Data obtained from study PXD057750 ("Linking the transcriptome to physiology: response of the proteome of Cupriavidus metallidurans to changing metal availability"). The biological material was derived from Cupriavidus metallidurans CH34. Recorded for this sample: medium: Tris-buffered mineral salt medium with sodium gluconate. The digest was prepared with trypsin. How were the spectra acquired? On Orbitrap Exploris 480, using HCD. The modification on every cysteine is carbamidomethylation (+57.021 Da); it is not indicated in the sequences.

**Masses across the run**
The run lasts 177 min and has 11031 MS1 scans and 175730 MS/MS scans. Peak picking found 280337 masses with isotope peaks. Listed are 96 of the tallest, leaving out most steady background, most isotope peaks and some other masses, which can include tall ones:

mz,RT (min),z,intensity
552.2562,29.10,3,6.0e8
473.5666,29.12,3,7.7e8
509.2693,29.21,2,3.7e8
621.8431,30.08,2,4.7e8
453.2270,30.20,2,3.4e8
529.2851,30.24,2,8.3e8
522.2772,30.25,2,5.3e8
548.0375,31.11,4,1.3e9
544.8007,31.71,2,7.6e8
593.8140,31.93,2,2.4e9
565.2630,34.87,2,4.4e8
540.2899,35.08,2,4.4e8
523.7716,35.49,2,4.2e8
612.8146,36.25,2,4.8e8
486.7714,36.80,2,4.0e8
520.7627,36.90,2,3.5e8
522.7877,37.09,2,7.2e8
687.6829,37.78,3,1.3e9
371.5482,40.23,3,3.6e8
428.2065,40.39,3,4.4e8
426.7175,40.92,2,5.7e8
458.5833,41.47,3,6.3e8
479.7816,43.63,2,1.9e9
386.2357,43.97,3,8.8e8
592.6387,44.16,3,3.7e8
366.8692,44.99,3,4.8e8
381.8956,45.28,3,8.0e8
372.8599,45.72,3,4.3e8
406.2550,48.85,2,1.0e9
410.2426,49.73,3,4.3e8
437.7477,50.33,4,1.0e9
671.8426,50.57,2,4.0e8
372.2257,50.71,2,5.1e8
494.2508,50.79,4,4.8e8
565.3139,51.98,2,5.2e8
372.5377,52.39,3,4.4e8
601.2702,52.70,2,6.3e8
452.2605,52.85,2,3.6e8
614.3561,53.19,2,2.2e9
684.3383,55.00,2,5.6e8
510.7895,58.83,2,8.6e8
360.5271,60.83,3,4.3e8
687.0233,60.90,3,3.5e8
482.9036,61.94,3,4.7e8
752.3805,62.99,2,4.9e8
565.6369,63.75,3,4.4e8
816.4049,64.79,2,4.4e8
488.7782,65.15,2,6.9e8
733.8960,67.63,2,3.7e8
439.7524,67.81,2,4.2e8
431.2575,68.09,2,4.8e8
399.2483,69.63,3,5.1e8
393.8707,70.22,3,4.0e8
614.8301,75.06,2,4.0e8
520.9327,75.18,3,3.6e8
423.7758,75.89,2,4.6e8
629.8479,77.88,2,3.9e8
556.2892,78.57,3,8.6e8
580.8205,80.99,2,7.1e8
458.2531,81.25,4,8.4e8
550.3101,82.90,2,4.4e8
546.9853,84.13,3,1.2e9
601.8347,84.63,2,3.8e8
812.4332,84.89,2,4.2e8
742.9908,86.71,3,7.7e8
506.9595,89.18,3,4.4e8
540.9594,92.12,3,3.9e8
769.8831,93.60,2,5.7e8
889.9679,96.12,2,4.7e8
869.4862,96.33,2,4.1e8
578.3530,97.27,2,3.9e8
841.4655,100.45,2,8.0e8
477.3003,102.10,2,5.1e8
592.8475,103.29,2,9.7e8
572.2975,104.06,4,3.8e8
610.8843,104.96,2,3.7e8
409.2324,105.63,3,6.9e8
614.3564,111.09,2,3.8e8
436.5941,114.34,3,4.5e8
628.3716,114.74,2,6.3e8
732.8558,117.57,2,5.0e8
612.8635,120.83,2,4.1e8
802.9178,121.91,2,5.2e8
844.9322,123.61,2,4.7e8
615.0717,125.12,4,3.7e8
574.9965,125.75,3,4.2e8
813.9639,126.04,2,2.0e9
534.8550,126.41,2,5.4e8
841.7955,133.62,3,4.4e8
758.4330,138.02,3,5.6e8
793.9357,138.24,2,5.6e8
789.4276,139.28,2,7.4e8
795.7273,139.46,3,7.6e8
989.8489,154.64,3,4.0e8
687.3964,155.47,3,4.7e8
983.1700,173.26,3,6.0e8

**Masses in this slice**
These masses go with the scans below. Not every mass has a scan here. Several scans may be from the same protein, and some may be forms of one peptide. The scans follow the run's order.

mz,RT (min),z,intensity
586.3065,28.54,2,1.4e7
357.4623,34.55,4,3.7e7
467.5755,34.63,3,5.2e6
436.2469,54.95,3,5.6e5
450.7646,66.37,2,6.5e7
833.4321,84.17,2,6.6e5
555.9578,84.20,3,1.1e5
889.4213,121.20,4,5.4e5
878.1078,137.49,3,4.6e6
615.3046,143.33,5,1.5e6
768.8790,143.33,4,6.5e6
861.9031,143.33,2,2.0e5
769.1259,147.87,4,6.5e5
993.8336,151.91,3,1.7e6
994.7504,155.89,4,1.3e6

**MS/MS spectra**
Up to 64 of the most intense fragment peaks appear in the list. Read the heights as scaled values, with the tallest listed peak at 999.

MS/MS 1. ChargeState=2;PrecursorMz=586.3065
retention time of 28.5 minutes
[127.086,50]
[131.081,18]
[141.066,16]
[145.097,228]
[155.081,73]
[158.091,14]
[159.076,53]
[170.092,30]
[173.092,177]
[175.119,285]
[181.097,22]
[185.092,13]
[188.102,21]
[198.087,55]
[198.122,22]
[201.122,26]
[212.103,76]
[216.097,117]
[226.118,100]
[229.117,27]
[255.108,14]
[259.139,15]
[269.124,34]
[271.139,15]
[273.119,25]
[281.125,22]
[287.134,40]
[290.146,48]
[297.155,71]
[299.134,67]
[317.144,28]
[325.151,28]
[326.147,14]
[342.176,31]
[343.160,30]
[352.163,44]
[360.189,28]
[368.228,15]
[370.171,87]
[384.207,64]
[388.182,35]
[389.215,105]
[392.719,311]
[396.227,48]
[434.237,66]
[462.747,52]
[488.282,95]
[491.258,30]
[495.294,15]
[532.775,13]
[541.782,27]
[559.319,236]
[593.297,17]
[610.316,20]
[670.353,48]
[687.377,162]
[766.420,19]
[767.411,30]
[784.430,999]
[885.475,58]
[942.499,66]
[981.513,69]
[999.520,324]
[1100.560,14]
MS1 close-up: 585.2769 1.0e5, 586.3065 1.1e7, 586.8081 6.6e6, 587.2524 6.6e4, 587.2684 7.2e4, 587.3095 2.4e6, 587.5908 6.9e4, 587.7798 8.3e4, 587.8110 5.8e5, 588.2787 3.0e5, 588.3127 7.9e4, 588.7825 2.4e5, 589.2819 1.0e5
Marked peaks: y(1) +R (175.119), y(2) +D (290.146), y(3) +V (389.215), y(4) +V (488.282), y(5) +A (559.319), y(6) +Q (687.377), y(7) +P (784.430), y(7)++ (392.719), y(8) +T (885.475), y(9) +G (942.499), y(10) +G (999.520), y(11) +T (1100.560), b(2) +AT (173.092), b(4) +GG (287.134), b(5) +T (388.182), y(1)-NH3 (158.091), y(2)-NH3 (273.119), y(6)-NH3 (670.353), y(7)-H2O (766.420), y(7)-NH3 (767.411), y(7)-NH3++ (384.207), y(8)-H2O++ (434.237), y(9)-H2O++ (462.747), y(10)-H2O (981.513), y(10)-H2O++ (491.258), y(11)-H2O++ (541.782), b(2)-H2O (155.081), b(3)-H2O (212.103), b(4)-H2O (269.124), b(5)-H2O (370.171), a(2) (145.097), a(4) (259.139), a(5) (360.189), int(TG-CO) (131.081), int(TG-H2O) (141.066), int(TG) (159.076), int(TGG-H2O) (198.087), int(PQ-CO) (198.122), int(TGG) (216.097), int(PQ) (226.118), int(PQA) (297.155), int(TGGT) (317.144), int(PQAVV) (495.294), int(PQAVVD) (610.316)
Best match: ATGGTPQAVVDR - 99%

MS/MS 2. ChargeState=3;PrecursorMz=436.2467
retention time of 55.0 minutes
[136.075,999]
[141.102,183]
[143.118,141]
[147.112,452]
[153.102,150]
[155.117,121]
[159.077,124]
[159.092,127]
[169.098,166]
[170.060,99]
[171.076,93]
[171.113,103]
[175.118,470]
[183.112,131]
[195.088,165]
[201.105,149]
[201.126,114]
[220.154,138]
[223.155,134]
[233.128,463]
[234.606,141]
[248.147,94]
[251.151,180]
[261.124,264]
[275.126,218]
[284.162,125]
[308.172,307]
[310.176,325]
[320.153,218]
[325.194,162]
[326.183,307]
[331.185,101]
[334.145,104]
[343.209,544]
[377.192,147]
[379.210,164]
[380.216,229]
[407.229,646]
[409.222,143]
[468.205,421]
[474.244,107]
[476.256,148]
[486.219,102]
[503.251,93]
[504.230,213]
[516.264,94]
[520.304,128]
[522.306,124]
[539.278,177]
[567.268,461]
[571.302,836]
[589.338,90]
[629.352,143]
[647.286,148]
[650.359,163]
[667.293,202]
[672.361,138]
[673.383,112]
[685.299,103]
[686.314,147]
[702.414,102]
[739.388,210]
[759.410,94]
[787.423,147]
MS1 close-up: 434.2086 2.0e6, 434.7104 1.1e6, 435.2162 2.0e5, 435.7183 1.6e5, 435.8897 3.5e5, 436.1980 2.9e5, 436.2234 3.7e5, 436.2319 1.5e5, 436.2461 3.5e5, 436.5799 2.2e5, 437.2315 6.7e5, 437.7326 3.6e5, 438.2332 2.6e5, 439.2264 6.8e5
Marked peaks: y(1) +K (147.112), y(2) +Y (310.176), y(3) +P (407.229), y(4) +I (520.304), b(2) +TG (159.077), b(4) +LH (409.222), b(5) +I (522.306), b(6) +Q (650.359), b(7) +H (787.423), int(GLH) (308.172), int(HIQ) (379.210), int(HIQH) (516.264), immonium Y (136.075)
Best match: TGLHIQHIPYK - 99%

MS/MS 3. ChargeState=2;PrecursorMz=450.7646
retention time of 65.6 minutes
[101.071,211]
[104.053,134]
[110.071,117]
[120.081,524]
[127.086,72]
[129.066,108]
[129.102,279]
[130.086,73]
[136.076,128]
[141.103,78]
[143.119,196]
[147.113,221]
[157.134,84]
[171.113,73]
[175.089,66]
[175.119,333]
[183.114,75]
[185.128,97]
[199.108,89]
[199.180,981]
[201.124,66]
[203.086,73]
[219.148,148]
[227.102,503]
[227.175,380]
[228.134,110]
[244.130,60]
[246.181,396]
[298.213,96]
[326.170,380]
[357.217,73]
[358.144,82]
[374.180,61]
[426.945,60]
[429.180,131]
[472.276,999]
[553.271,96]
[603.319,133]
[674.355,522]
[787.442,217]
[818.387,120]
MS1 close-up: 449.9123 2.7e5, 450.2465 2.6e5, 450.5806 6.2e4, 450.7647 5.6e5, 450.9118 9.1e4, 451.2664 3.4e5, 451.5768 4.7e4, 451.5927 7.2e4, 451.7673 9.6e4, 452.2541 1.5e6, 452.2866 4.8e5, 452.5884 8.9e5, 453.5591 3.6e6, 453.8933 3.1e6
Marked peaks: y(1) +K (147.113), y(2) +V (246.181), y(4) +PE (472.276), y(5) +M (603.319), y(6) +A (674.355), y(7) +L (787.442), b(2) +IL (227.175), b(3) +A (298.213), y(1)-H2O (129.102), y(1)-NH3 (130.086), y(3)-H2O (357.217), a(2) (199.180), int(LA-CO) (157.134), int(AM-CO) (175.089), int(LA) (185.128), int(PE-CO) (199.108), int(AM) (203.086), int(PE) (227.102), int(PEV) (326.170), int(MPE) (358.144), int(AMPE) (429.180), immonium M (104.053)
Best match: ILAMPEVK - 99%

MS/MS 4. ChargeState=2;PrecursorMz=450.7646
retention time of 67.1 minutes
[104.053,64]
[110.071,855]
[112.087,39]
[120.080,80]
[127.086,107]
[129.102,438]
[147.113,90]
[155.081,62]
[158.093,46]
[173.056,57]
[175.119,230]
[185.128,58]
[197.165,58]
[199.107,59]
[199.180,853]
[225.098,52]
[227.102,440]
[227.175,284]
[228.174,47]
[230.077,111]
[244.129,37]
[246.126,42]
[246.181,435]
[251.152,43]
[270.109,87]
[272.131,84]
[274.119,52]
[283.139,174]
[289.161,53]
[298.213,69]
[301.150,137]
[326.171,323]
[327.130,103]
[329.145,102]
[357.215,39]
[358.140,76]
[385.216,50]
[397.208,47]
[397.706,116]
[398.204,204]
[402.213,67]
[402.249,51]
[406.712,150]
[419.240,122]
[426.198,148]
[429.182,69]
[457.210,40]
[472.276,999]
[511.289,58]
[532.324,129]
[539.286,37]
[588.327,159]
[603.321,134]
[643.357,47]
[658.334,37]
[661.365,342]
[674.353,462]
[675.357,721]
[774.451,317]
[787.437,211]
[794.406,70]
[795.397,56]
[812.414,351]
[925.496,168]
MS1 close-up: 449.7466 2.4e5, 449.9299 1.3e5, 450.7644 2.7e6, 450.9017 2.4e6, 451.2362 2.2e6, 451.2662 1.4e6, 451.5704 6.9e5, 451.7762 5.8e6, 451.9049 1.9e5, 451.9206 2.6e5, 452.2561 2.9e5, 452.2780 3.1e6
Same precursor as scan 3, but 2 min later. Recurring here: that scan's b(2), b(3), y(1), y(2), y(4), y(5), y(6) and y(7).
Marked peaks: y(1) +K (147.113), y(2) +V (246.181), y(4) +PE (472.276), y(5) +M (603.321), y(6) +A (674.353), y(7) +L (787.437), b(2) +IL (227.175), b(3) +A (298.213), y(1)-H2O (129.102), y(3)-H2O (357.215), y(7)-H2O++ (385.216), a(2) (199.180), int(PEV) (326.171), int(MPE) (358.140), int(AMPE) (429.182), int(MPEV) (457.210), immonium M (104.053)
Best match: ILAMPEVK - 99%

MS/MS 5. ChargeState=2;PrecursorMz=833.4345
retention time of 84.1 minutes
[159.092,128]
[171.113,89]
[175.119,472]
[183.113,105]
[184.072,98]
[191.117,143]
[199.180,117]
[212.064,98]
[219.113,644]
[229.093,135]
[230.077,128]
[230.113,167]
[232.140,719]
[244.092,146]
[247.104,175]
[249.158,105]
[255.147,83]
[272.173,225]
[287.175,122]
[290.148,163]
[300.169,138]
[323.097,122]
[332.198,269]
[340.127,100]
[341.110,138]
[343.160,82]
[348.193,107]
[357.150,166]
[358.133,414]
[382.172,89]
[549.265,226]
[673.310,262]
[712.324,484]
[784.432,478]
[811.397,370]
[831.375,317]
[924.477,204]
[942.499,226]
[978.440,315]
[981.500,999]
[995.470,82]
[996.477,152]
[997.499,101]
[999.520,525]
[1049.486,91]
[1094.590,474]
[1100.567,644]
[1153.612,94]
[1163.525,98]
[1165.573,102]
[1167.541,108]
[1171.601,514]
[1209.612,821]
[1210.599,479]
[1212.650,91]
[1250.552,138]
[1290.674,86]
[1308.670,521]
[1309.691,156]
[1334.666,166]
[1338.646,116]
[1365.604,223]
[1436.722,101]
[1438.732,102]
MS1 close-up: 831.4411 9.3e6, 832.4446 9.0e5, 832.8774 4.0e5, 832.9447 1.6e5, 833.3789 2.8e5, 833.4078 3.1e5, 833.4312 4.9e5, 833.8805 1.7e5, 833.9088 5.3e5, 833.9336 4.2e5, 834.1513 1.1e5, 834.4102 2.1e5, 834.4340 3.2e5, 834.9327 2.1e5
Compared with scan 1, this peptide measures about 494.26 Da heavier. Shared peaks include that scan's y(1), y(2), y(7), y(9), y(10) and y(11).
Marked peaks: y(1) +R (175.119), y(2) +D (290.148), y(7) (784.432), y(9) +GT (942.499), y(10) +G (999.520), y(11) +T (1100.567), y(12) +A (1171.601), y(13) +Y (1334.666), b(2) +FA (219.113), b(3) +L (332.198), a(2) (191.117), int(ATG) (230.113), int(ALY) (348.193)
Best match: FALYATGGTPQAVVDR - 99%

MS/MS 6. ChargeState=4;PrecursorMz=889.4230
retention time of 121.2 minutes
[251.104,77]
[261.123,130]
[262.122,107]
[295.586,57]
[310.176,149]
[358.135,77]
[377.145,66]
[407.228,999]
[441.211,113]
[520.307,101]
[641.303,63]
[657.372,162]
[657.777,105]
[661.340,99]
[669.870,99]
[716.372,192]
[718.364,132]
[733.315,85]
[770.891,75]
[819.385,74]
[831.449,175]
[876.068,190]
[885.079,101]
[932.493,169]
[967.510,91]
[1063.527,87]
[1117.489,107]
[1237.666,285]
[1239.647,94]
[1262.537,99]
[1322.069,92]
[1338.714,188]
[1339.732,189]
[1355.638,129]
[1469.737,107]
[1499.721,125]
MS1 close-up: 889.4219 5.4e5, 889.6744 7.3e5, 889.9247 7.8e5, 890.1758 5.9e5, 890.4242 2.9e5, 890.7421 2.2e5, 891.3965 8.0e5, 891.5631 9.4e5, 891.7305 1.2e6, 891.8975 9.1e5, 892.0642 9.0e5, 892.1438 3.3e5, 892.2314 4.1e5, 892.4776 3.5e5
Relative to scan 2, this peptide measures about 2247.94 Da heavier. Shared peaks include that scan's y(2), y(3) and y(4).
Marked peaks: y(2) +YK (310.176), y(3) +P (407.228), y(4) +I (520.307), y(5) +H (657.372)
Best match: LSYGSSGSGSSM(+15.99)HLSGELFNSM(+15.99)TGLHIQHIPYK - 60%; another sequence or form - 40%

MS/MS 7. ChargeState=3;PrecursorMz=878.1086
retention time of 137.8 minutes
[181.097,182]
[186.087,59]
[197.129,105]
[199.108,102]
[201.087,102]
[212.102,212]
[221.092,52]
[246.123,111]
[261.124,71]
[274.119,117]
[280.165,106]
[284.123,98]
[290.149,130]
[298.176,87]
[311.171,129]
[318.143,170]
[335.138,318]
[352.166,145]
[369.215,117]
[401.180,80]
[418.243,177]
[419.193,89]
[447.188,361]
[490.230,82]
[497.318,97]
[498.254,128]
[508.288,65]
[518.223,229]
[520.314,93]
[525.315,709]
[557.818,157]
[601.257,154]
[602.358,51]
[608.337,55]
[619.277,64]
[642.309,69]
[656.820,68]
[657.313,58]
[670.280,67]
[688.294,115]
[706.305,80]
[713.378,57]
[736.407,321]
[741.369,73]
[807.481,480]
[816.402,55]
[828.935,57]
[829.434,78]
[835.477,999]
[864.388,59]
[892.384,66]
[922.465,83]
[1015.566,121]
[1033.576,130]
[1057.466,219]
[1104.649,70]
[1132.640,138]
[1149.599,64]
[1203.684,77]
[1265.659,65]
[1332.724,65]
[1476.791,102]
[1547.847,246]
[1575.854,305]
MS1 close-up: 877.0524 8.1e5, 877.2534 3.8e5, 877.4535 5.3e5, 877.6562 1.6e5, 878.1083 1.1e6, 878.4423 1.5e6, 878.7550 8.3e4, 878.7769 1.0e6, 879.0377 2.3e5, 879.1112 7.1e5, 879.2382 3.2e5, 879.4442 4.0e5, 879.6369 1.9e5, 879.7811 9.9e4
Marked peaks: y(2) +WF (352.166), y(9) (1057.466), b(5) (525.315), b(7) +PN (736.407), b(8) +V (835.477), b(8)++ (418.243), b(10) +PT (1033.576), b(11) +V (1132.640), b(12) +A (1203.684), b(13) +E (1332.724), b(15) +SG (1476.791), b(16) +V (1575.854), b(5)-NH3 (508.288), b(10)-H2O (1015.566), b(11)-H2O++ (557.818), a(5) (497.318), a(8) (807.481), a(11) (1104.649), a(16) (1547.847), int(PT-H2O) (181.097), int(VP) (197.129), int(PT) (199.108), int(AE) (201.087), int(PN) (212.102), int(GY) (221.092), int(SW-CO) (246.123), int(SW) (274.119), int(VPT-H2O) (280.165), int(VPT) (298.176), int(PNV) (311.171), int(PGY) (318.143), int(SPAL) (369.215), int(PGYE) (447.188), int(PTVAE) (498.254), int(PGYEA) (518.223), int(PNVPTV) (608.337), int(PGYEAT) (619.277)
Best match: RSPALPNVPTVAESGVPGYEATSWF - 90%

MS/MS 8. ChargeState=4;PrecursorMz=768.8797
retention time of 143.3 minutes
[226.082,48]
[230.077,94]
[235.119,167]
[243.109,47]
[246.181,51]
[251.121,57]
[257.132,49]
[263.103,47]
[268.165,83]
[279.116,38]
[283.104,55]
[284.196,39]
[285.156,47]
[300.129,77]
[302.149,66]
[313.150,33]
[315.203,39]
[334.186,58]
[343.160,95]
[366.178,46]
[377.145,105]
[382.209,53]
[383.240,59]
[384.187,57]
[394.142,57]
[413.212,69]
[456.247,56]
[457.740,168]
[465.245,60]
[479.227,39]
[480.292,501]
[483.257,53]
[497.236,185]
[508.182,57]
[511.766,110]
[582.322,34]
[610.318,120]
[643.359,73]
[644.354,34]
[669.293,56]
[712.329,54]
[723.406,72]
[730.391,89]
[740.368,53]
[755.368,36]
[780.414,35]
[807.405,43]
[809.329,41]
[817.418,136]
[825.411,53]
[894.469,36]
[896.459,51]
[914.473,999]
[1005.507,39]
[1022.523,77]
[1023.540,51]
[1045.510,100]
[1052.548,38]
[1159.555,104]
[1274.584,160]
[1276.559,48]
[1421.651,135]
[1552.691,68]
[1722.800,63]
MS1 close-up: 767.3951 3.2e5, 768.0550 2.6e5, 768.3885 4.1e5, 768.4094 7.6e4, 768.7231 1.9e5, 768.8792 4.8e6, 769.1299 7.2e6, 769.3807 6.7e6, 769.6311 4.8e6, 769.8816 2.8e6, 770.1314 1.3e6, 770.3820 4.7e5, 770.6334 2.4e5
Marked peaks: y(2) +VK (246.181), y(3) +H (383.240), y(4) +P (480.292), y(5) +Y (643.359), y(6) +S (730.391), y(7) +S (817.418), y(8) +P (914.473), y(8)++ (457.740), y(9) +M (1045.510), y(10) +N (1159.555), y(11) +D (1274.584), y(12) +F (1421.651), y(13) +M (1552.691), y(15) +GL (1722.800), b(4) (313.150), b(5) +A (384.187), b(6) +V (483.257), b(8) +ND (712.329), b(9) +L (825.411), y(8)-H2O (896.459), b(5)-H2O (366.178), b(6)-H2O (465.245), b(9)-H2O (807.405), a(4) (285.156), int(ND) (230.077), int(PH) (235.119), int(NQ) (243.109), int(MF-CO) (251.121), int(FD) (263.103), int(PAV) (268.165), int(MF) (279.116), int(LLG) (284.196), int(GNQ) (300.129), int(PHV) (334.186), int(NDL) (343.160), int(FDN) (377.145), int(PAVN) (382.209), int(MFD) (394.142), int(LGNQ) (413.212), int(NDLL) (456.247), int(PAVND) (497.236), int(MFDN) (508.182), int(PAVNDL) (610.318)
Best match: GSAPAVNDLLGNQIGLMFDNMPSSYPHVK - 99%

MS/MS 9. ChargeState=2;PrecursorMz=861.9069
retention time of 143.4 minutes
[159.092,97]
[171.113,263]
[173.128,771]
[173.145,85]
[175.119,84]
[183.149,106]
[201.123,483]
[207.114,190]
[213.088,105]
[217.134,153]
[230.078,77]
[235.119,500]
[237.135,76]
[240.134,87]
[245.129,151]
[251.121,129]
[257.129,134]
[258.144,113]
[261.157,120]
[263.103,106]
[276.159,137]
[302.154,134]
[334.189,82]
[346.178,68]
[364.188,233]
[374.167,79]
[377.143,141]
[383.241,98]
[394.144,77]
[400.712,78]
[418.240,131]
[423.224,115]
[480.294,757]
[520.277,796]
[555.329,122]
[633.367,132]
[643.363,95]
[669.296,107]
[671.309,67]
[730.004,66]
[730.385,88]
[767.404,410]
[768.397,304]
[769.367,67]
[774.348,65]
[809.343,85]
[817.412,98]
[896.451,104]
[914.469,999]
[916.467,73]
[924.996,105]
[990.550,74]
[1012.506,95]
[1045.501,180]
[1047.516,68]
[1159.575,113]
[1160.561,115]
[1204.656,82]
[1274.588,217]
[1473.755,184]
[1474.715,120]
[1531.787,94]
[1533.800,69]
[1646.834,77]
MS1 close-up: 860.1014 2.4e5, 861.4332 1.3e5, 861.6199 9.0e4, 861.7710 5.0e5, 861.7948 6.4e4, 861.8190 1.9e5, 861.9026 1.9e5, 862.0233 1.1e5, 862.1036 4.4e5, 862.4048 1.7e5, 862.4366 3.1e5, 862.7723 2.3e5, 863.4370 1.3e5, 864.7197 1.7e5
Against scan 8, this peptide measures about 1349.69 Da lighter. The two peak together, so the shorter may have broken off the longer in the ion source. Recurring here: scan 8's y(4), y(5), y(6), y(7), y(8), y(9), y(10) and y(11).
Marked peaks: y(3) +HVK (383.241), y(4) +P (480.294), y(5) +Y (643.363), y(6) +S (730.385), y(7) +S (817.412), y(8) +P (914.469), y(9) +M (1045.501), y(10) +N (1159.575), y(11) +D (1274.588), b(2) +GL (171.113), b(3) +M (302.154), b(7) (809.343), y(8)-H2O (896.451), int(PHV) (334.189), int(FDN) (377.143), int(MFD) (394.144), int(PSSYPH) (669.296)
Best match: GLMFDNMPSSYPHVK - 90%

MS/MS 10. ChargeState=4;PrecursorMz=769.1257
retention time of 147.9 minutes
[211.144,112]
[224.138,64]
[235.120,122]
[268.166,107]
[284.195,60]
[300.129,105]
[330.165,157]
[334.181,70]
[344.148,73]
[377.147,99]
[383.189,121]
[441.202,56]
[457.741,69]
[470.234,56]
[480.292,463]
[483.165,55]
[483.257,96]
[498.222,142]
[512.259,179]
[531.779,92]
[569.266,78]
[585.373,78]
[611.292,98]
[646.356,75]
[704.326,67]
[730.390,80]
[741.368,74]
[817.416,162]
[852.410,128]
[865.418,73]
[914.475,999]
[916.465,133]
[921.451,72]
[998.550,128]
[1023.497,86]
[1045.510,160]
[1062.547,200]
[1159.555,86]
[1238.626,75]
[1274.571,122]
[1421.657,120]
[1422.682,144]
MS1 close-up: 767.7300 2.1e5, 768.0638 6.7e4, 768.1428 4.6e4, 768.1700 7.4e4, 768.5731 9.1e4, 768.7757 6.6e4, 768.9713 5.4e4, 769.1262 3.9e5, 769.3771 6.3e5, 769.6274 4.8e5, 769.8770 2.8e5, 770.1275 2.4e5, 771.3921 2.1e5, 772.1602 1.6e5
Marked peaks: y(4) (480.292), y(6) +SY (730.390), y(7) +S (817.416), y(8) +P (914.475), y(8)++ (457.741), y(9) +M (1045.510), y(10) +N (1159.555), y(11) +D (1274.571), y(12) +F (1421.657), b(6) (483.257), int(PH) (235.120), int(PAV) (268.166), int(LLG) (284.195), int(GNQ) (300.129), int(N(+0.98)DL) (344.148), int(FDN) (377.147), int(PAVN(+0.98)D) (498.222)
Best match: GSAPAVN(+0.98)DLLGNQIGLMFDNMPSSYPHVK - 40%; GSAPAVNDLLGN(+0.98)QIGLMFDNMPSSYPHVK - 30%; GSAPAVNDLLGNQIGLMFDNMPSSYPHVK isolated at M+1 - 10%; GSAPAVNDLLGNQ(+0.98)IGLMFDNMPSSYPHVK - 5%
A deamidated peptide is hard to tell from a heavier isotope of the unmodified one.

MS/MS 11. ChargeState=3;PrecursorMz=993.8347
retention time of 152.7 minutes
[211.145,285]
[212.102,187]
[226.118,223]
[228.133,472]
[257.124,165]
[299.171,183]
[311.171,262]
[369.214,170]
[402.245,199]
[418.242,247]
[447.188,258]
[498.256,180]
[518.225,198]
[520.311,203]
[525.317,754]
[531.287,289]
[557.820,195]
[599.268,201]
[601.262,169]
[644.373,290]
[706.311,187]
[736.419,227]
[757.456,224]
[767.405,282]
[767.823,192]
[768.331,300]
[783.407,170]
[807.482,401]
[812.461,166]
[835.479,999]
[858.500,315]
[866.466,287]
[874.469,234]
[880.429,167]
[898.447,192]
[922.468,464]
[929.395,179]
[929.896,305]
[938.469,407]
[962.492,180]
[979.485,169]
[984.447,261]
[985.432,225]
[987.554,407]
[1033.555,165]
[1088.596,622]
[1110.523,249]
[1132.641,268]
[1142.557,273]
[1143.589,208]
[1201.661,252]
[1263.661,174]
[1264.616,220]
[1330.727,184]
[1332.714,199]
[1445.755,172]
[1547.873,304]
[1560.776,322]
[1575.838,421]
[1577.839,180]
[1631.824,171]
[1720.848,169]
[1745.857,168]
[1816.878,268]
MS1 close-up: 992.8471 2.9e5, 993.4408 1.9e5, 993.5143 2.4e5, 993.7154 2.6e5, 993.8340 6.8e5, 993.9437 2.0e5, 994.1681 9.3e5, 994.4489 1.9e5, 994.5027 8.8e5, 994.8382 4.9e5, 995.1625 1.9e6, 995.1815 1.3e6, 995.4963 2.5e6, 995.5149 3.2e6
Against scan 7, the neutral mass is about 347.18 Da heavier. Recurring here: scan 7's b(5), b(7), b(8), b(8)++, b(11), b(13) and b(16).
Marked peaks: b(5) (525.317), b(7) +PN (736.419), b(8) +V (835.479), b(8)++ (418.242), b(11) +PTV (1132.641), b(13) +AE (1332.714), b(16) +SGV (1575.838), b(11)-H2O++ (557.820), b(19)-NH3++ (938.469), a(8) (807.482), int(PNV) (311.171), int(SPAL) (369.214), int(PGYE) (447.188), int(PTVAE) (498.256), int(PGYEA) (518.225)
Best match: RSPALPNVPTVAESGVPGYEATSWFALY - 60%; another sequence or form - 40%

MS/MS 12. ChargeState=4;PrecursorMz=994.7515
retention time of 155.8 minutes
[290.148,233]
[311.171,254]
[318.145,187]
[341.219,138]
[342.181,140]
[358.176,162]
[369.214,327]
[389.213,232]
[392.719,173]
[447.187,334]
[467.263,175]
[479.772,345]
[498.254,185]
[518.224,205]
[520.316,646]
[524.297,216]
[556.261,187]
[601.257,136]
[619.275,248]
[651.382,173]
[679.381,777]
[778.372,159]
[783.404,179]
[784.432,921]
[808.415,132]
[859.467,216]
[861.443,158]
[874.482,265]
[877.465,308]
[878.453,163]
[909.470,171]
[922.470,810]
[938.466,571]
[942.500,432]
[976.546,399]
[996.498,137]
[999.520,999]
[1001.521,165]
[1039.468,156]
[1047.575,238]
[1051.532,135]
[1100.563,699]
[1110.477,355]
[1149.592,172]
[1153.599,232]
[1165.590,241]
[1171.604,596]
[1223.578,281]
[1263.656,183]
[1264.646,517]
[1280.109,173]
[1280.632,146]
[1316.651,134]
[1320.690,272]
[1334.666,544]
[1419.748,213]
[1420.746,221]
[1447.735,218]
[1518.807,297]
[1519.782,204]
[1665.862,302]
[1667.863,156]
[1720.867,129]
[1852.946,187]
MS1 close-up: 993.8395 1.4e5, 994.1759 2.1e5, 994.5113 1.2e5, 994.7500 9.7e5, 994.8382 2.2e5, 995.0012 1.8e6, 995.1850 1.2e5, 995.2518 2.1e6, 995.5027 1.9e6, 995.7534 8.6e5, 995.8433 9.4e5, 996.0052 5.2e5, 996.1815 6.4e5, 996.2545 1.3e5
Against scan 5, this peptide measures about 2310.12 Da heavier. Shared peaks include that scan's y(2), y(7), y(9), y(10), y(11), y(12) and y(13).
Marked peaks: y(2) +DR (290.148), y(3) +V (389.213), y(7) (784.432), y(7)++ (392.719), y(9) +GT (942.500), y(10) +G (999.520), y(11) +T (1100.563), y(12) +A (1171.604), y(13) +Y (1334.666), y(15) +AL (1518.807), y(16) +F (1665.862), b(4) (369.214), b(7) +PNV (679.381), b(10) +PTV (976.546), b(11) +A (1047.575), b(13) +ES (1263.656), b(14) +G (1320.690), b(15) +V (1419.748), y(12)-H2O (1153.599), y(13)-H2O (1316.651), b(9)-H2O (859.467), a(4) (341.219), a(7) (651.382), int(PNV) (311.171), int(PGY) (318.145), int(PGYE) (447.187), int(PTVAE) (498.254), int(PGYEA) (518.224), int(PGYEAT) (619.275), b(15) isotope (1420.746)
Best match: SPALPNVPTVAESGVPGYEATSWFALYATGGTPQAVVDR - 99%
Probable second peptide in the scan: GAGPALNDVLAGQVPIM(+15.99)VDNLPSSMPYIK (3+), giving b(6) (467.263), y(4) (520.316), y(8) (922.470), y(10) (1149.592), y(15) (1720.867)

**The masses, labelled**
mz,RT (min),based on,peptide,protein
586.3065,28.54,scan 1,ATGGTPQAVVDR,bug
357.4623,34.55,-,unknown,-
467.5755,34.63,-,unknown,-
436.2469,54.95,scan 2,TGLHIQHIPYK,bug
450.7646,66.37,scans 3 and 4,ILAMPEVK,bug
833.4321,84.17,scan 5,FALYATGGTPQAVVDR,bug
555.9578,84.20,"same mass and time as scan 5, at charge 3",FALYATGGTPQAVVDR,bug
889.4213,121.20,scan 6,LSYGSSGSGSSM(+15.99)HLSGELFNSM(+15.99)TGLHIQHIPYK (uncertain),"bug, if the peptide is right"
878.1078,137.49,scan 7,RSPALPNVPTVAESGVPGYEATSWF,bug
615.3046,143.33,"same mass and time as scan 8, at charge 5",GSAPAVNDLLGNQIGLMFDNMPSSYPHVK,bug
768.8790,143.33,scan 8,GSAPAVNDLLGNQIGLMFDNMPSSYPHVK,bug
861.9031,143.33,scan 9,GLMFDNMPSSYPHVK,bug
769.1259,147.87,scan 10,GSAPAVN(+0.98)DLLGNQIGLMFDNMPSSYPHVK (uncertain),bug
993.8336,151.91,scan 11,RSPALPNVPTVAESGVPGYEATSWFALY (uncertain),"bug, if the peptide is right"
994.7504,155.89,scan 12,SPALPNVPTVAESGVPGYEATSWFALYATGGTPQAVVDR,bug

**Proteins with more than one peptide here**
- Scans 1, 2, 3, 4, 5, 7, 8, 9, 10 and 12: 8 peptides of Extra-cytoplasmic Solute Receptor (bug, Q1LH33). These scans cover residues 186-225, 239-278 and 286-293 of its 334 residues. Scans 6 and 11 may belong here too.